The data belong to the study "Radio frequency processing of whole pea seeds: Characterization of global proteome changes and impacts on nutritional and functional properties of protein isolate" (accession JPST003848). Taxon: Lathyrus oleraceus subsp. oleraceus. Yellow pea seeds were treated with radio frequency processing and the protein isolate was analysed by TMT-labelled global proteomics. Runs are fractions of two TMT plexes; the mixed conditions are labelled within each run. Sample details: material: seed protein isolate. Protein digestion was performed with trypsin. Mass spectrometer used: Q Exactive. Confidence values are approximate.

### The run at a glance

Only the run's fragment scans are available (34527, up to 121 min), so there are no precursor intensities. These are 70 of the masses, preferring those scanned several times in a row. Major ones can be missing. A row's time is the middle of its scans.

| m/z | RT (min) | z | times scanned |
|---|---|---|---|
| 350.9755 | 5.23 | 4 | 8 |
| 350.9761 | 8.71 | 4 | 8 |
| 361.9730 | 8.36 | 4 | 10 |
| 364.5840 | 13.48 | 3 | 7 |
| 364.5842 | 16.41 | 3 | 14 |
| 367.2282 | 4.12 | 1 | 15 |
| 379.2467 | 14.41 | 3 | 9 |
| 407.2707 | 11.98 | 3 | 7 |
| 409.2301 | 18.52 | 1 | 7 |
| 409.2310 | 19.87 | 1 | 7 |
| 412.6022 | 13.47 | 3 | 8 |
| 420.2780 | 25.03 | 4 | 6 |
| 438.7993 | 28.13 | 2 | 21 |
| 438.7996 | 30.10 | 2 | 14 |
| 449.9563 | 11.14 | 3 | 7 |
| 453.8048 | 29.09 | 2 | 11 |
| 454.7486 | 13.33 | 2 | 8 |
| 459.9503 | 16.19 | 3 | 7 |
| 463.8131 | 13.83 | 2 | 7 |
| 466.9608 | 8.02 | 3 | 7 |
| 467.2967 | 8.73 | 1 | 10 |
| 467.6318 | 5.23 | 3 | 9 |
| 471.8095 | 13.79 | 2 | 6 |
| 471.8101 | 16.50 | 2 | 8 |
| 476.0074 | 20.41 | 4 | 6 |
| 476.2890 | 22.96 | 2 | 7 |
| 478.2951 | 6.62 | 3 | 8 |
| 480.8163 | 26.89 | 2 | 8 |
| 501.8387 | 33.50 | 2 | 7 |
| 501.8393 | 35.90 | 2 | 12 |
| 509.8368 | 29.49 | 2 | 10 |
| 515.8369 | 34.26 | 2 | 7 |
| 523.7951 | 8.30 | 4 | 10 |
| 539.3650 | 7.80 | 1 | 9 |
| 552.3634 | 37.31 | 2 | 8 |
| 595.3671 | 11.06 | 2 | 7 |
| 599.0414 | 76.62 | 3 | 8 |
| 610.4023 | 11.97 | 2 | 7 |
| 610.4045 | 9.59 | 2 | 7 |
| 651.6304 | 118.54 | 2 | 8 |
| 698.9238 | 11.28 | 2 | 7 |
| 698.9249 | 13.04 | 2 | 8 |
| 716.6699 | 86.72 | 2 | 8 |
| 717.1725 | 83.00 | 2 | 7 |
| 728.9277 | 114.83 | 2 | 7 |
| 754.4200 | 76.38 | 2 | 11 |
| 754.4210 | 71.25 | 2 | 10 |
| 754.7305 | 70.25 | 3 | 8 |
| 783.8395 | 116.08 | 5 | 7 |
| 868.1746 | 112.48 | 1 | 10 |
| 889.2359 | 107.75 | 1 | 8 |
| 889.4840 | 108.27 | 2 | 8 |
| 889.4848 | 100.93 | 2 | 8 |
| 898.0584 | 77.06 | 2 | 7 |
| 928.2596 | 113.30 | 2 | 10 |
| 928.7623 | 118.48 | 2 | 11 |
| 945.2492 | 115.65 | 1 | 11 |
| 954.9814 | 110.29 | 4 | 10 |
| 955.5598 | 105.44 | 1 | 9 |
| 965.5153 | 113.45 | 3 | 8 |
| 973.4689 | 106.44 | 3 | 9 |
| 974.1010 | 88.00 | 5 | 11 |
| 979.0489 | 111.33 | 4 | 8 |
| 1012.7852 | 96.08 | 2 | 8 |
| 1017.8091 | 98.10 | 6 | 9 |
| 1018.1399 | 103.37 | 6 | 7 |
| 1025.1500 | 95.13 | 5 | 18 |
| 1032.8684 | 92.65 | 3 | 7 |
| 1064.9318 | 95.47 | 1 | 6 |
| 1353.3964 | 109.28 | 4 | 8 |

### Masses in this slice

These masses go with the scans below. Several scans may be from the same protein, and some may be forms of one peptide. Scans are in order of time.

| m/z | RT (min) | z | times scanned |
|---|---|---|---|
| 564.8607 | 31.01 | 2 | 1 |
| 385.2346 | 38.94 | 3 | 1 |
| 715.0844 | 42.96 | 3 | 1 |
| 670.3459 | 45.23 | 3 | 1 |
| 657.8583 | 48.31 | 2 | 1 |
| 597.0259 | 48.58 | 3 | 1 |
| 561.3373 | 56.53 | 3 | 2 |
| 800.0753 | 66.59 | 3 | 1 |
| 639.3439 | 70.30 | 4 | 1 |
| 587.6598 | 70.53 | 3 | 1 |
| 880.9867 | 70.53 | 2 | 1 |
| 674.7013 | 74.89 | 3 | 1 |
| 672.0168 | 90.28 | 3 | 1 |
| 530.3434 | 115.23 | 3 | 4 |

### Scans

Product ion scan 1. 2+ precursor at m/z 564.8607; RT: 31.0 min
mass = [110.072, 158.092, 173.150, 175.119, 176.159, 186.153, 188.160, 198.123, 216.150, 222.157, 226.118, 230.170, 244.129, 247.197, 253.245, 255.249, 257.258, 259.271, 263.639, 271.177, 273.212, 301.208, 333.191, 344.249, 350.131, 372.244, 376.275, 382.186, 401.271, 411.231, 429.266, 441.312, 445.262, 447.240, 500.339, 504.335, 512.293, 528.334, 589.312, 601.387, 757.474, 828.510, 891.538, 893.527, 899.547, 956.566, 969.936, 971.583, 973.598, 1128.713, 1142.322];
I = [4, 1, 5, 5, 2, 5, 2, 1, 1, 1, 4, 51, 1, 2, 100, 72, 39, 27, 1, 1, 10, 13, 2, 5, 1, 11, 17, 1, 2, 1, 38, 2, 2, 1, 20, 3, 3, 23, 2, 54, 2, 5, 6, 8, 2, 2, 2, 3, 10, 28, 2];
Ions assigned: 376.275 y1 +K(+229.16) | 504.335 y2 +Q | 601.387 y3 +P | 757.474 y5 +GV | 828.510 y6 +A | 301.208 b1 +(+229.16)-A | 372.244 b2 +A | 429.266 b3 +G | 528.334 b4 +V | 273.212 a1 | 344.249 a2 | 401.271 a3 | 500.339 a4 | 1128.713 precursor | 230.170 intact tag
Possible sequences: {"(+229.16)-AAGVPQK(+229.16)": "very high"}
Source protein: CBM20 domain-containing protein (KIW84_066600, A0A9D4WIK2)

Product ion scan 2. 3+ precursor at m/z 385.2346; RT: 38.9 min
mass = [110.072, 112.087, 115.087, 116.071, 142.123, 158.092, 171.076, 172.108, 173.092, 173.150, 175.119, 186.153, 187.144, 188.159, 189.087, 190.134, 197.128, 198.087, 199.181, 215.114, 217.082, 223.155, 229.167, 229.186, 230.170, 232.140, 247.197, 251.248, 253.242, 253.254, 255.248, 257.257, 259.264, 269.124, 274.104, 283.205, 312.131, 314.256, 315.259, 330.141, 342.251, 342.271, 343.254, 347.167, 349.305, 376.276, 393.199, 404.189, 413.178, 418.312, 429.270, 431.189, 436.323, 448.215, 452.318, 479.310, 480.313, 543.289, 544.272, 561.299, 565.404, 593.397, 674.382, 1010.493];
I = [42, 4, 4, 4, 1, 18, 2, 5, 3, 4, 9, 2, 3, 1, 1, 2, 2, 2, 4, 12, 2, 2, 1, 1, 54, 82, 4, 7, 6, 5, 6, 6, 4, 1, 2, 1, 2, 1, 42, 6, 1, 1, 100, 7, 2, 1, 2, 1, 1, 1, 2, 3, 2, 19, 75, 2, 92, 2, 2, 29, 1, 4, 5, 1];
Ions assigned: 175.119 y1 +R | 232.140 y2 +G | 347.167 y3 +D | 448.215 y4 +T | 561.299 y5 +L | 674.382 y6 +I | 343.254 b1 +(+229.16)-L | 480.313 b2 +H | 593.397 b3 +I | 158.092 y1-NH3 | 215.114 y2-NH3 | 330.141 y3-NH3 | 431.189 y4-NH3 | 543.289 y5-H2O | 544.272 y5-NH3 | 315.259 a1 | 452.318 a2 | 565.404 a3 | 189.087 int. TD-CO | 217.082 int. TD | 274.104 int. TDG | 110.072 immonium H | 112.087 immonium R-NH3 | 230.170 intact tag
Possible sequences: {"(+229.16)-LHILTDGR": "very high"}
Source protein: 2,3-bisphosphoglycerate-independent phosphoglycerate mutase (KIW84_033850, A0A9D5B3P8)

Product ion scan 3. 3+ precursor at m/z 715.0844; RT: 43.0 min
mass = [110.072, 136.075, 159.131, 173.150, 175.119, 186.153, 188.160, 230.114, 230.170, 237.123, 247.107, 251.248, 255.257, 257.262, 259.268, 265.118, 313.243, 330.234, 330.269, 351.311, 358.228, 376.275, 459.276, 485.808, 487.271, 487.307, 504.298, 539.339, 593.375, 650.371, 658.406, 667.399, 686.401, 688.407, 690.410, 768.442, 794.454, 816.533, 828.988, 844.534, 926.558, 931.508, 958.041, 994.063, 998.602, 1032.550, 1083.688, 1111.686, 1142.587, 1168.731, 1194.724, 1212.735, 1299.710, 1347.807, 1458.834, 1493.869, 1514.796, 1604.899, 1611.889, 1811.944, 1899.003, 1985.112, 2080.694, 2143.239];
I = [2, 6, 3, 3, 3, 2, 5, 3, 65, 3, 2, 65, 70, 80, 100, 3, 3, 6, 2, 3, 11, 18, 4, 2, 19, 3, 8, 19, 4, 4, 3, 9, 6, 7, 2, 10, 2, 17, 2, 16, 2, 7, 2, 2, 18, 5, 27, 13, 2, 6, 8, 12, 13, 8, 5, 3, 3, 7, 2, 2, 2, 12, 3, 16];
Ions assigned: 376.275 y1 +K(+229.16) | 539.339 y2 +Y | 667.399 y3 +Q | 768.442 y4 +T | 931.508 y5 +Y | 1032.550 y6 +T | 1299.710 y9 +PGL | 828.988 y10++ +K(+229.16) | 358.228 b1 +(+229.16)-Q | 487.271 b2 +E | 844.534 b3 +K(+229.16) | 998.602 b5 +PG | 1111.686 b6 +L | 1212.735 b7 +T | 688.407 b8++ +Y | 1604.899 b10 +TQ | 1194.724 b7-H2O | 1458.834 b9-H2O | 330.234 a1 | 459.276 a2 | 816.533 a3 | 1083.688 a6 | 2143.239 precursor | 136.075 immonium Y | 230.170 intact tag
Possible sequences: {"(+229.16)-QEK(+229.16)PGLTYTQYK(+229.16)": "very high"}
Source protein: Coiled-coil domain-containing protein (KIW84_050018, A0A9D5ABG0)

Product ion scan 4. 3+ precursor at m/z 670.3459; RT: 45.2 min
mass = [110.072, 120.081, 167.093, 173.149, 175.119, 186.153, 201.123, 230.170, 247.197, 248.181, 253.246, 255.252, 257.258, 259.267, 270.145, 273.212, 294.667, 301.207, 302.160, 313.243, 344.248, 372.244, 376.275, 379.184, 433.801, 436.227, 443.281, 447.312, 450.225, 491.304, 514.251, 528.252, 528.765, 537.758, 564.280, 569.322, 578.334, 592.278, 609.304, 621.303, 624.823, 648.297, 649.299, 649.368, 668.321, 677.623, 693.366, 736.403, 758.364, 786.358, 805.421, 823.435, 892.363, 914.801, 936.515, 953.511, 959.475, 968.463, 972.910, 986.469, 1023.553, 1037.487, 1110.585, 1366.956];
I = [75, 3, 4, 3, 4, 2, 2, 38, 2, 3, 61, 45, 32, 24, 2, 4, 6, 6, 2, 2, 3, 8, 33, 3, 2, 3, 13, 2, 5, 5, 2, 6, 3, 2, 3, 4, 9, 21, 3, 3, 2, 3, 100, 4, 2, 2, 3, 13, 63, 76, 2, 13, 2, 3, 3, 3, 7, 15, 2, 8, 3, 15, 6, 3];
Ions assigned: 376.275 y1 +K[+229.1629] | 491.304 y2 +D | 578.334 y3 +S | 649.368 y4 +A | 736.403 y5 +S | 823.435 y6 +S | 936.515 y7 +L | 1023.553 y8 +S | 1110.585 y9 +S | 301.207 b1 +[+229.1629]-A | 372.244 b2 +A | 443.281 b3 +A | 592.278 b4 +C[+45.9877] | 649.299 b5 +G | 786.358 b6 +H | 450.225 b7++ +L | 986.469 b8 +S | 805.421 y6-H2O | 968.463 b8-H2O | 528.252 b9-H2O++ | 273.212 a1 | 344.248 a2 | 564.280 a4 | 621.303 a5 | 758.364 a6 | 201.123 int. LS | 110.072 immonium H | 230.170 intact tag
Possible sequences: {"[+229.1629]-AAAC[+45.9877]GHLSSLSSASDK[+229.1629]": "high"}
Source protein: CBM20 domain-containing protein (KIW84_066600, A0A9D4WIK2)

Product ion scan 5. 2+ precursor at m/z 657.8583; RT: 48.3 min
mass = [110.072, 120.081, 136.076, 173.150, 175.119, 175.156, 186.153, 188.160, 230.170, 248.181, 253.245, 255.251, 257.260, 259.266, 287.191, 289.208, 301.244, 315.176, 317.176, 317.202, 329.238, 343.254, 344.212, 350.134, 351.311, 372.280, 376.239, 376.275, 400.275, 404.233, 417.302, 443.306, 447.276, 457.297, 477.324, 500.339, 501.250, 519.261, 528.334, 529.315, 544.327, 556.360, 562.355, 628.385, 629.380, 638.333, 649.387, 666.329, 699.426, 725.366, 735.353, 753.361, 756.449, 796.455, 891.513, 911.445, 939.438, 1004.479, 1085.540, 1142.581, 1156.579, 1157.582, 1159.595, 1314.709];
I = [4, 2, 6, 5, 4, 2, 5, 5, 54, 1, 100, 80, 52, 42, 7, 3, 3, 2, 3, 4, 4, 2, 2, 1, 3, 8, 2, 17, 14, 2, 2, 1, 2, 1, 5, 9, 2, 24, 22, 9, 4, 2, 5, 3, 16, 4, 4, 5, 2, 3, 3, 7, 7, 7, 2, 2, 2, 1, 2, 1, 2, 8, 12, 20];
Ions assigned: 376.275 y1 +K(+229.16) | 562.355 y2 +W | 649.387 y3 +S | 796.455 y4 +F | 317.202 b1 +(+229.16)-S | 404.233 b2 +S | 519.261 b3 +D | 666.329 b4 +F | 753.361 b5 +S | 939.438 b6 +W | 501.250 b3-H2O | 735.353 b5-H2O | 289.208 a1 | 376.239 a2 | 638.333 a4 | 725.366 a5 | 911.445 a6 | 1314.709 precursor | 120.081 immonium F | 230.170 intact tag
Possible sequences: {"(+229.16)-SSDFSWK(+229.16)": "high"}
Source protein: 2,3-bisphosphoglycerate-independent phosphoglycerate mutase (KIW84_033850, A0A9D5B3P8)

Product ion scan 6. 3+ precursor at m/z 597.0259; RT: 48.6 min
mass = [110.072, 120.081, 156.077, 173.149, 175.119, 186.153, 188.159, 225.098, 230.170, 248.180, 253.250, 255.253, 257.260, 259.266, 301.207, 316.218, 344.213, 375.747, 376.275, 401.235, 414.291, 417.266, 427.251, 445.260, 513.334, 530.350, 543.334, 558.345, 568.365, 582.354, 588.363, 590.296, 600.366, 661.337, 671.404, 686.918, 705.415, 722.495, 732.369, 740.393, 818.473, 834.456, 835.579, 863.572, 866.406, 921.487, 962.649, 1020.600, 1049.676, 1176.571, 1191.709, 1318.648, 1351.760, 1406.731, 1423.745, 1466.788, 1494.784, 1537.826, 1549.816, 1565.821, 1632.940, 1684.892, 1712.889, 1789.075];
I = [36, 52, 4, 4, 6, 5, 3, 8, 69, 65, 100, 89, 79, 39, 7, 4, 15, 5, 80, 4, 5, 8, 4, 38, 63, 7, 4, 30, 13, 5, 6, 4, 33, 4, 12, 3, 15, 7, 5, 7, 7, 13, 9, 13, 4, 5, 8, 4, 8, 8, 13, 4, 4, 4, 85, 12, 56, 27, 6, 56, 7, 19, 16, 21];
Ions assigned: 175.119 y1 +R | 740.393 y6 | 375.747 b2++ +(+229.16)-K(+229.16)Y | 863.572 b3 +L | 962.649 b4 +V | 1049.676 b5 +S | 686.918 b8++ +PPE | 722.495 a2 | 835.579 a3 | 230.170 intact tag
Possible sequences: {"(+229.16)-K(+229.16)YLVSPPEIER": "high"}
Source protein: 2,3-bisphosphoglycerate-independent phosphoglycerate mutase (KIW84_033850, A0A9D5B3P8)

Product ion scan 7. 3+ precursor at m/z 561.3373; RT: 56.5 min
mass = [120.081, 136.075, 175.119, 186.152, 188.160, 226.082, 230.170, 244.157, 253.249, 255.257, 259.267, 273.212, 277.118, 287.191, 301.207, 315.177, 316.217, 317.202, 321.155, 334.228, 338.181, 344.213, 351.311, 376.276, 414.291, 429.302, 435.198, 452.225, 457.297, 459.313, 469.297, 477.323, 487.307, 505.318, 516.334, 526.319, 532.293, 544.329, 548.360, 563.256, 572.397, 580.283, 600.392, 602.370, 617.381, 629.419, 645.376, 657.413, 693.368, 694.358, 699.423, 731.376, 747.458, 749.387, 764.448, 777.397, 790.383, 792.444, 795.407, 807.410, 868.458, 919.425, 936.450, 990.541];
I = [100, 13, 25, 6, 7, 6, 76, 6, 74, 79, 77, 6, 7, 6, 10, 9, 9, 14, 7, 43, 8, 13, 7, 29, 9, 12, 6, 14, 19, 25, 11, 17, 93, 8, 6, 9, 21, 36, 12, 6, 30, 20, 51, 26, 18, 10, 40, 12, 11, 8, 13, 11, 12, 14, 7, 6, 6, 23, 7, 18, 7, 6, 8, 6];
Ions assigned: none
Possible sequences: unassigned

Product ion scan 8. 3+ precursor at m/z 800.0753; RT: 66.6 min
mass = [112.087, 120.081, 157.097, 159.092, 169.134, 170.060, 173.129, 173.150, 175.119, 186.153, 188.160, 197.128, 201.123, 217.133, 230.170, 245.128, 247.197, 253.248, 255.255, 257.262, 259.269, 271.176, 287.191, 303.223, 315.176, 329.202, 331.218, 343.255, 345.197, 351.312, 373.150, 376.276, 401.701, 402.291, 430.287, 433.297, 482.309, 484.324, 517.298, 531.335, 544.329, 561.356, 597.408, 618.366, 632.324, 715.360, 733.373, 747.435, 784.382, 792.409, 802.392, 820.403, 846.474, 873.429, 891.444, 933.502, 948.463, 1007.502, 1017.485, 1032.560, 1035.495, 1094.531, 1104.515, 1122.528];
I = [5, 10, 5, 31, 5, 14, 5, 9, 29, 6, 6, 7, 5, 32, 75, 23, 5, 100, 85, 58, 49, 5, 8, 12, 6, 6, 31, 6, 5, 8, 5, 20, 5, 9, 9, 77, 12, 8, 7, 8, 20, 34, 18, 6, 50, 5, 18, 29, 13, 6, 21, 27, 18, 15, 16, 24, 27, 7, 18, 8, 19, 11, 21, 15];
Ions assigned: 376.276 y1 +K(+229.16) | 433.297 y2 +G | 561.356 y3 +Q | 747.435 y4 +W | 933.502 y6 +GE | 1032.560 y7 +V | 331.218 b1 +(+229.16)-T | 517.298 b2 +W | 632.324 b3 +D | 733.373 b4 +T | 820.403 b5 +S | 891.444 b6 +A | 948.463 b7 +G | 1035.495 b8 +S | 1122.528 b9 +S | 544.329 y3-NH3 | 715.360 b4-H2O | 802.392 b5-H2O | 873.429 b6-H2O | 1017.485 b8-H2O | 1104.515 b9-H2O | 303.223 a1 | 792.409 a5 | 1007.502 a8 | 1094.531 a9 | 157.097 int. VG | 217.133 int. PF-CO | 245.128 int. PF | 373.150 int. GEW | 120.081 immonium F | 159.092 immonium W | 230.170 intact tag
Possible sequences: {"(+229.16)-TWDTSAGSSPFVGEWQGK(+229.16)": "very high"}
Source protein: CBM20 domain-containing protein (KIW84_066600, A0A9D4WIK2)

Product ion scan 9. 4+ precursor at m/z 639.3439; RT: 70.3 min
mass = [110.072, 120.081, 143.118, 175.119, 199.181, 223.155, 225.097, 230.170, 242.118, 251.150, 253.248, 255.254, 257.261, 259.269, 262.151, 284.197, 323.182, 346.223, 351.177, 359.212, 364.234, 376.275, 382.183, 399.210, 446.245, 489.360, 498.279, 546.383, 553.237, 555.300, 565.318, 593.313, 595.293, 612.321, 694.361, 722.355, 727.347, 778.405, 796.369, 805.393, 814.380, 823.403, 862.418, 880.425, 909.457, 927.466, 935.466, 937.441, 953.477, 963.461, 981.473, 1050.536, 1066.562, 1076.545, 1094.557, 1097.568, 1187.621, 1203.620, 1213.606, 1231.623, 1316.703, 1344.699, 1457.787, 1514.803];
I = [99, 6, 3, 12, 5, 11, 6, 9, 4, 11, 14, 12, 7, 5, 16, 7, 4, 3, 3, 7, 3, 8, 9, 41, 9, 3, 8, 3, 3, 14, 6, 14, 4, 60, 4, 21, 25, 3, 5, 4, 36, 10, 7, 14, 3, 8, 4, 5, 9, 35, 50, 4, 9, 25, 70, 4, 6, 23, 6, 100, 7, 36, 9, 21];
Ions assigned: 175.119 y1 +R | 262.151 y2 +S | 399.210 y3 +H | 498.279 y4 +V | 555.300 y5 +G | 612.321 y6 +G | 727.347 y7 +D | 814.380 y8 +S | 927.466 y9 +L | 1097.568 y11 +GL | 359.212 b1 +(+229.16)-E | 446.245 b2 +S | 593.313 b3 +F | 722.355 b4 +E | 823.403 b5 +T | 880.425 b6 +G | 981.473 b7 +T | 1094.557 b8 +L | 1231.623 b9 +H | 1344.699 b10 +L | 1457.787 b11 +I | 1514.803 b12 +G | 382.183 y3-NH3 | 595.293 y6-NH3 | 796.369 y8-H2O | 909.457 y9-H2O | 805.393 b5-H2O | 862.418 b6-H2O | 963.461 b7-H2O | 1076.545 b8-H2O | 1213.606 b9-H2O | 565.318 a3 | 694.361 a4 | 953.477 a7 | 1066.562 a8 | 1203.620 a9 | 1316.703 a10 | 223.155 int. LH-CO | 225.097 int. HS | 251.150 int. LH | 284.197 int. LIG | 351.177 int. GGVH | 364.234 int. LHL | 110.072 immonium H | 120.081 immonium F | 230.170 intact tag
Possible sequences: {"(+229.16)-ESFETGTLHLIGLLSDGGVHSR": "very high"}
Source protein: 2,3-bisphosphoglycerate-independent phosphoglycerate mutase (KIW84_033850, A0A9D5B3P8)

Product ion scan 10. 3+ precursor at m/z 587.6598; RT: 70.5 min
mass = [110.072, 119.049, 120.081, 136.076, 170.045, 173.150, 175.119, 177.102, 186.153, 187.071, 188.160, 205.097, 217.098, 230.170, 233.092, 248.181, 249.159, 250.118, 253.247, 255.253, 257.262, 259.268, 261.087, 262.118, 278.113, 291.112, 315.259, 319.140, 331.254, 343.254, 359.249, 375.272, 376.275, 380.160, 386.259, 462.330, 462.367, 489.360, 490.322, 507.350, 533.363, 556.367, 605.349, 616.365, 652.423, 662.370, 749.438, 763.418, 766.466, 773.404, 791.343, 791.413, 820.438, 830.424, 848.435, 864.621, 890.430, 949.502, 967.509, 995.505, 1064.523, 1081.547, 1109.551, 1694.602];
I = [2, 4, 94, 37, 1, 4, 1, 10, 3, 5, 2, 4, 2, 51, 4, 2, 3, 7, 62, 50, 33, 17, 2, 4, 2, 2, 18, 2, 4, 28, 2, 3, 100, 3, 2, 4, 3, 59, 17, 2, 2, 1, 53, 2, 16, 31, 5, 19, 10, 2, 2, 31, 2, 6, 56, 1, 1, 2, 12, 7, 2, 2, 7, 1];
Ions assigned: 376.275 y1 +K(+229.16) | 489.360 y2 +I | 652.423 y3 +Y | 766.466 y4 +N | 343.254 b1 +(+229.16)-I | 490.322 b2 +F | 605.349 b3 +D | 662.370 b4 +G | 791.413 b5 +E | 848.435 b6 +G | 995.505 b7 +F | 1109.551 b8 +N | 359.249 y1-NH3 | 749.438 y4-NH3 | 773.404 b5-H2O | 830.424 b6-H2O | 315.259 a1 | 462.330 a2 | 763.418 a5 | 820.438 a6 | 967.509 a7 | 1081.547 a8 | 177.102 int. GF-CO | 187.071 int. GE | 205.097 int. GF | 250.118 int. NY-CO | 262.118 int. FN | 278.113 int. NY | 319.140 int. GFN | 120.081 immonium F | 136.076 immonium Y | 230.170 intact tag
Possible sequences: {"(+229.16)-IFDGEGFNYIK(+229.16)": "very high"}
Source protein: 2,3-bisphosphoglycerate-independent phosphoglycerate mutase (KIW84_033850, A0A9D5B3P8)

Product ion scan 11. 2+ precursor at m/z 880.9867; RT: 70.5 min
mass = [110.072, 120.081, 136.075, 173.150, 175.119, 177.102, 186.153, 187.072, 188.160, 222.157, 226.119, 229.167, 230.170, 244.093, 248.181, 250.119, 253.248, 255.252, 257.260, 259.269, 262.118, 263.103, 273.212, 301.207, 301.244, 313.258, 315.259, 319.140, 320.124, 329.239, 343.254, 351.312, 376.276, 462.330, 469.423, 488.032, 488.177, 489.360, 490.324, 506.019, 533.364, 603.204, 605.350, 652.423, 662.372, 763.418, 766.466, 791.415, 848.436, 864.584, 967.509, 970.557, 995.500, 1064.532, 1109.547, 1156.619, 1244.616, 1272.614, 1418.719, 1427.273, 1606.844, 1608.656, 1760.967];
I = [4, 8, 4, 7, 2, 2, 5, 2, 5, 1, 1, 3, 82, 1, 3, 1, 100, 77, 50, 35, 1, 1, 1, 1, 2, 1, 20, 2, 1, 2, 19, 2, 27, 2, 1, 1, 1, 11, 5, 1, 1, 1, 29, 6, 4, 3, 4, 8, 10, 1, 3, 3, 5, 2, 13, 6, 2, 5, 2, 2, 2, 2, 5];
The same neutral mass as scan 10, at another charge and at about the same time. Shared peaks include scan 10's b5, b6, b7, b8, y1, y2, y3 and y4.
Ions assigned: 376.276 y1 +K(+229.16) | 489.360 y2 +I | 652.423 y3 +Y | 766.466 y4 +N | 970.557 y6 +GF | 1156.619 y8 +GE | 1418.719 y10 +FD | 343.254 b1 +(+229.16)-I | 490.324 b2 +F | 605.350 b3 +D | 662.372 b4 +G | 791.415 b5 +E | 848.436 b6 +G | 995.500 b7 +F | 1109.547 b8 +N | 1272.614 b9 +Y | 315.259 a1 | 462.330 a2 | 763.418 a5 | 967.509 a7 | 1244.616 a9 | 1760.967 precursor | 244.093 int. GEG | 319.140 int. GFN | 320.124 int. FDG | 120.081 immonium F | 136.075 immonium Y | 230.170 intact tag
Possible sequences: {"(+229.16)-IFDGEGFNYIK(+229.16)": "very high"}
Source protein: 2,3-bisphosphoglycerate-independent phosphoglycerate mutase (KIW84_033850, A0A9D5B3P8)

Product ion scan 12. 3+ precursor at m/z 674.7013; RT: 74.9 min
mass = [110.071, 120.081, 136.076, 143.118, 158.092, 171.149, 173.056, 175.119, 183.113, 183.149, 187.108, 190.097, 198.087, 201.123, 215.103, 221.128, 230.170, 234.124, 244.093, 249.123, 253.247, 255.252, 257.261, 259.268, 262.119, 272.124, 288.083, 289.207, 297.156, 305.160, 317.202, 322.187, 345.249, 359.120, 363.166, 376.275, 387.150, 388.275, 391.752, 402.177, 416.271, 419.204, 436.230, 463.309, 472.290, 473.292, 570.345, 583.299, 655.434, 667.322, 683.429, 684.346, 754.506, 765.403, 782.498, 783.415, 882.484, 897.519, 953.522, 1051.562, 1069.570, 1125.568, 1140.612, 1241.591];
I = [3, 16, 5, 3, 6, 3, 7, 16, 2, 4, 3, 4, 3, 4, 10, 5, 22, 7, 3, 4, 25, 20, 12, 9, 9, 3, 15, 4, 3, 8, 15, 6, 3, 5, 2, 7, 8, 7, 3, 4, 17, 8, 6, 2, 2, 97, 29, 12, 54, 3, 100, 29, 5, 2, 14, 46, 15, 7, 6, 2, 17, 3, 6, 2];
Ions assigned: 175.119 y1 +R | 322.187 y2 +F | 436.230 y3 +N | 583.299 y4 +F | 684.346 y5 +T | 783.415 y6 +V | 882.484 y7 +V | 953.522 y8 +A | 1125.568 y10 +GD | 317.202 b1 +(+229.16)-S | 416.271 b2 +V | 473.292 b3 +G | 570.345 b4 +P | 683.429 b5 +I | 782.498 b6 +V | 897.519 b7 +D | 1069.570 b9 +GD | 1140.612 b10 +A | 158.092 y1-NH3 | 305.160 y2-NH3 | 419.204 y3-NH3 | 667.322 y5-NH3 | 765.403 y6-H2O | 1051.562 b9-H2O | 289.207 a1 | 388.275 a2 | 655.434 a5 | 754.506 a6 | 173.056 int. DG | 183.113 int. VT-H2O | 187.108 int. VD-CO | 201.123 int. VT | 215.103 int. VD | 221.128 int. TF-CO | 234.124 int. FN-CO | 244.093 int. GDA | 249.123 int. TF | 262.119 int. FN | 272.124 int. VDG | 288.083 int. DGD | 359.120 int. DGDA | 363.166 int. TFN | 387.150 int. VDGD | 120.081 immonium F | 230.170 intact tag
Possible sequences: {"(+229.16)-SVGPIVDGDAVVTFNFR": "very high"}
Source protein: 2,3-bisphosphoglycerate-independent phosphoglycerate mutase (KIW84_033850, A0A9D5B3P8)

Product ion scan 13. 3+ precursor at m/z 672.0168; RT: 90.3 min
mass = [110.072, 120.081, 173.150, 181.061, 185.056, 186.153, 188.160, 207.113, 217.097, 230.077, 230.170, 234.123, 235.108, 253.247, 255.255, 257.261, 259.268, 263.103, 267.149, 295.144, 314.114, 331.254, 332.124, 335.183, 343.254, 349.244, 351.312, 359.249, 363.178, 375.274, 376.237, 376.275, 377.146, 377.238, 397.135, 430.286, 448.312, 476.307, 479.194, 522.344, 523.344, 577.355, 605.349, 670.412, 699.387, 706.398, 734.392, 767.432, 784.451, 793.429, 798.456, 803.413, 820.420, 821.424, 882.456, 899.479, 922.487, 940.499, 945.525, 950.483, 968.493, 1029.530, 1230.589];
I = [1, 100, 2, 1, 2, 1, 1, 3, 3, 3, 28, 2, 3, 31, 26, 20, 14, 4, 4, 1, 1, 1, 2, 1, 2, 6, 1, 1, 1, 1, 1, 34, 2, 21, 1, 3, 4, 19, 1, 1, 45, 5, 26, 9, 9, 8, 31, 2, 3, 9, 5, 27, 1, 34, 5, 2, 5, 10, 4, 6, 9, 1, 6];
Ions assigned: 376.275 y1 +K(+229.16) | 523.344 y2 +F | 670.412 y3 +F | 784.451 y4 +N | 899.479 y5 +D | 377.238 b1 +(+229.16)-F | 476.307 b2 +V | 605.349 b3 +E | 734.392 b4 +E | 821.424 b5 +S | 968.493 b6 +F | 1230.589 b8 +FD | 359.249 y1-NH3 | 767.432 y4-NH3 | 882.456 y5-NH3 | 1029.530 y6-NH3 | 803.413 b5-H2O | 950.483 b6-H2O | 349.244 a1 | 448.312 a2 | 577.355 a3 | 706.398 a4 | 793.429 a5 | 940.499 a6 | 207.113 int. SF-CO | 217.097 int. SF-H2O | 230.077 int. DN | 235.108 int. SF | 263.103 int. FD | 267.149 int. FF-CO | 295.144 int. FF | 377.146 int. FDN | 120.081 immonium F | 230.170 intact tag
Possible sequences: {"(+229.16)-FVEESFFDNFFK(+229.16)": "very high"}
Source protein: Ubiquitin carboxyl-terminal hydrolase (KIW84_042275, A0A9D4XC05)

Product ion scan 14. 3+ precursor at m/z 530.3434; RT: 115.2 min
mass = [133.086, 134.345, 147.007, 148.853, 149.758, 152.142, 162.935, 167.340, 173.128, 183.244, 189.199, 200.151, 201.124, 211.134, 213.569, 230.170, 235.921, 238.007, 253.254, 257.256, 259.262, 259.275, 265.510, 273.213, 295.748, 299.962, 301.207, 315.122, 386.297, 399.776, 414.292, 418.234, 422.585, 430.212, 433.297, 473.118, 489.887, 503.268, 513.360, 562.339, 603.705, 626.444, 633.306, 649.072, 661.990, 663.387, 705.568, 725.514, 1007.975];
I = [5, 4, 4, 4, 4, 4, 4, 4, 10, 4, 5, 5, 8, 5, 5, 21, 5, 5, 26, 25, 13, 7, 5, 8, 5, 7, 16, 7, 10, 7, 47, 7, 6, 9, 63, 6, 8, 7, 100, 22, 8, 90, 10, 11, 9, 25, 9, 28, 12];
Ions assigned: none
Possible sequences: not identified
Part of the spectrum fits: (+229.16)-AIVIVTVTEGK(+229.16) (3+, m/z 530.01): 414.292 b2 | 433.297 y2 | 513.360 b3 | 562.339 y3 | 626.444 b4 | 663.387 y4 | 725.514 b5

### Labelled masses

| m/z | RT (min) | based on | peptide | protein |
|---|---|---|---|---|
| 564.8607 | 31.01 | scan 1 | (+229.16)-AAGVPQK(+229.16) | CBM20 domain-containing protein (A0A9D4WIK2) |
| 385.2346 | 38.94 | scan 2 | (+229.16)-LHILTDGR | 2,3-bisphosphoglycerate-independent phosphoglycerate mutase (A0A9D5B3P8) |
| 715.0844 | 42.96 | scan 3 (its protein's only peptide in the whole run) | (+229.16)-QEK(+229.16)PGLTYTQYK(+229.16) | Coiled-coil domain-containing protein (A0A9D5ABG0) (rests on one peptide) |
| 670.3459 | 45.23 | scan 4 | [+229.1629]-AAAC[+45.9877]GHLSSLSSASDK[+229.1629] | CBM20 domain-containing protein (A0A9D4WIK2) |
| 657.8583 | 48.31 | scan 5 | (+229.16)-SSDFSWK(+229.16) | 2,3-bisphosphoglycerate-independent phosphoglycerate mutase (A0A9D5B3P8) |
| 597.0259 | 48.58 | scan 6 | (+229.16)-K(+229.16)YLVSPPEIER | 2,3-bisphosphoglycerate-independent phosphoglycerate mutase (A0A9D5B3P8) |
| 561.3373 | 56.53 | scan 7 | unknown | - |
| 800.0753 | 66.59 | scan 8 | (+229.16)-TWDTSAGSSPFVGEWQGK(+229.16) | CBM20 domain-containing protein (A0A9D4WIK2) |
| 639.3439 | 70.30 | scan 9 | (+229.16)-ESFETGTLHLIGLLSDGGVHSR | 2,3-bisphosphoglycerate-independent phosphoglycerate mutase (A0A9D5B3P8) |
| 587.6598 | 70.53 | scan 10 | (+229.16)-IFDGEGFNYIK(+229.16) | 2,3-bisphosphoglycerate-independent phosphoglycerate mutase (A0A9D5B3P8) |
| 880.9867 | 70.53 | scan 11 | (+229.16)-IFDGEGFNYIK(+229.16) | 2,3-bisphosphoglycerate-independent phosphoglycerate mutase (A0A9D5B3P8) |
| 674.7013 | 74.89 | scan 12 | (+229.16)-SVGPIVDGDAVVTFNFR | 2,3-bisphosphoglycerate-independent phosphoglycerate mutase (A0A9D5B3P8) |
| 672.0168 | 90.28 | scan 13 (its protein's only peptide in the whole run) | (+229.16)-FVEESFFDNFFK(+229.16) | Ubiquitin carboxyl-terminal hydrolase (A0A9D4XC05) (rests on one peptide) |
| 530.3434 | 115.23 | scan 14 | unknown | - |

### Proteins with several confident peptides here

- Scans 1, 4 and 8: 3 peptides of CBM20 domain-containing protein (KIW84_066600, A0A9D4WIK2). These scans cover residues 195-212, 856-871 and 1015-1021 of its 1172 residues.
- Scans 2, 5, 6, 9, 10, 11 and 12: 6 peptides of 2,3-bisphosphoglycerate-independent phosphoglycerate mutase (KIW84_033850, A0A9D5B3P8). These scans cover residues 3-9, 110-142, 163-170, 270-286 and 330-340 of its 558 residues.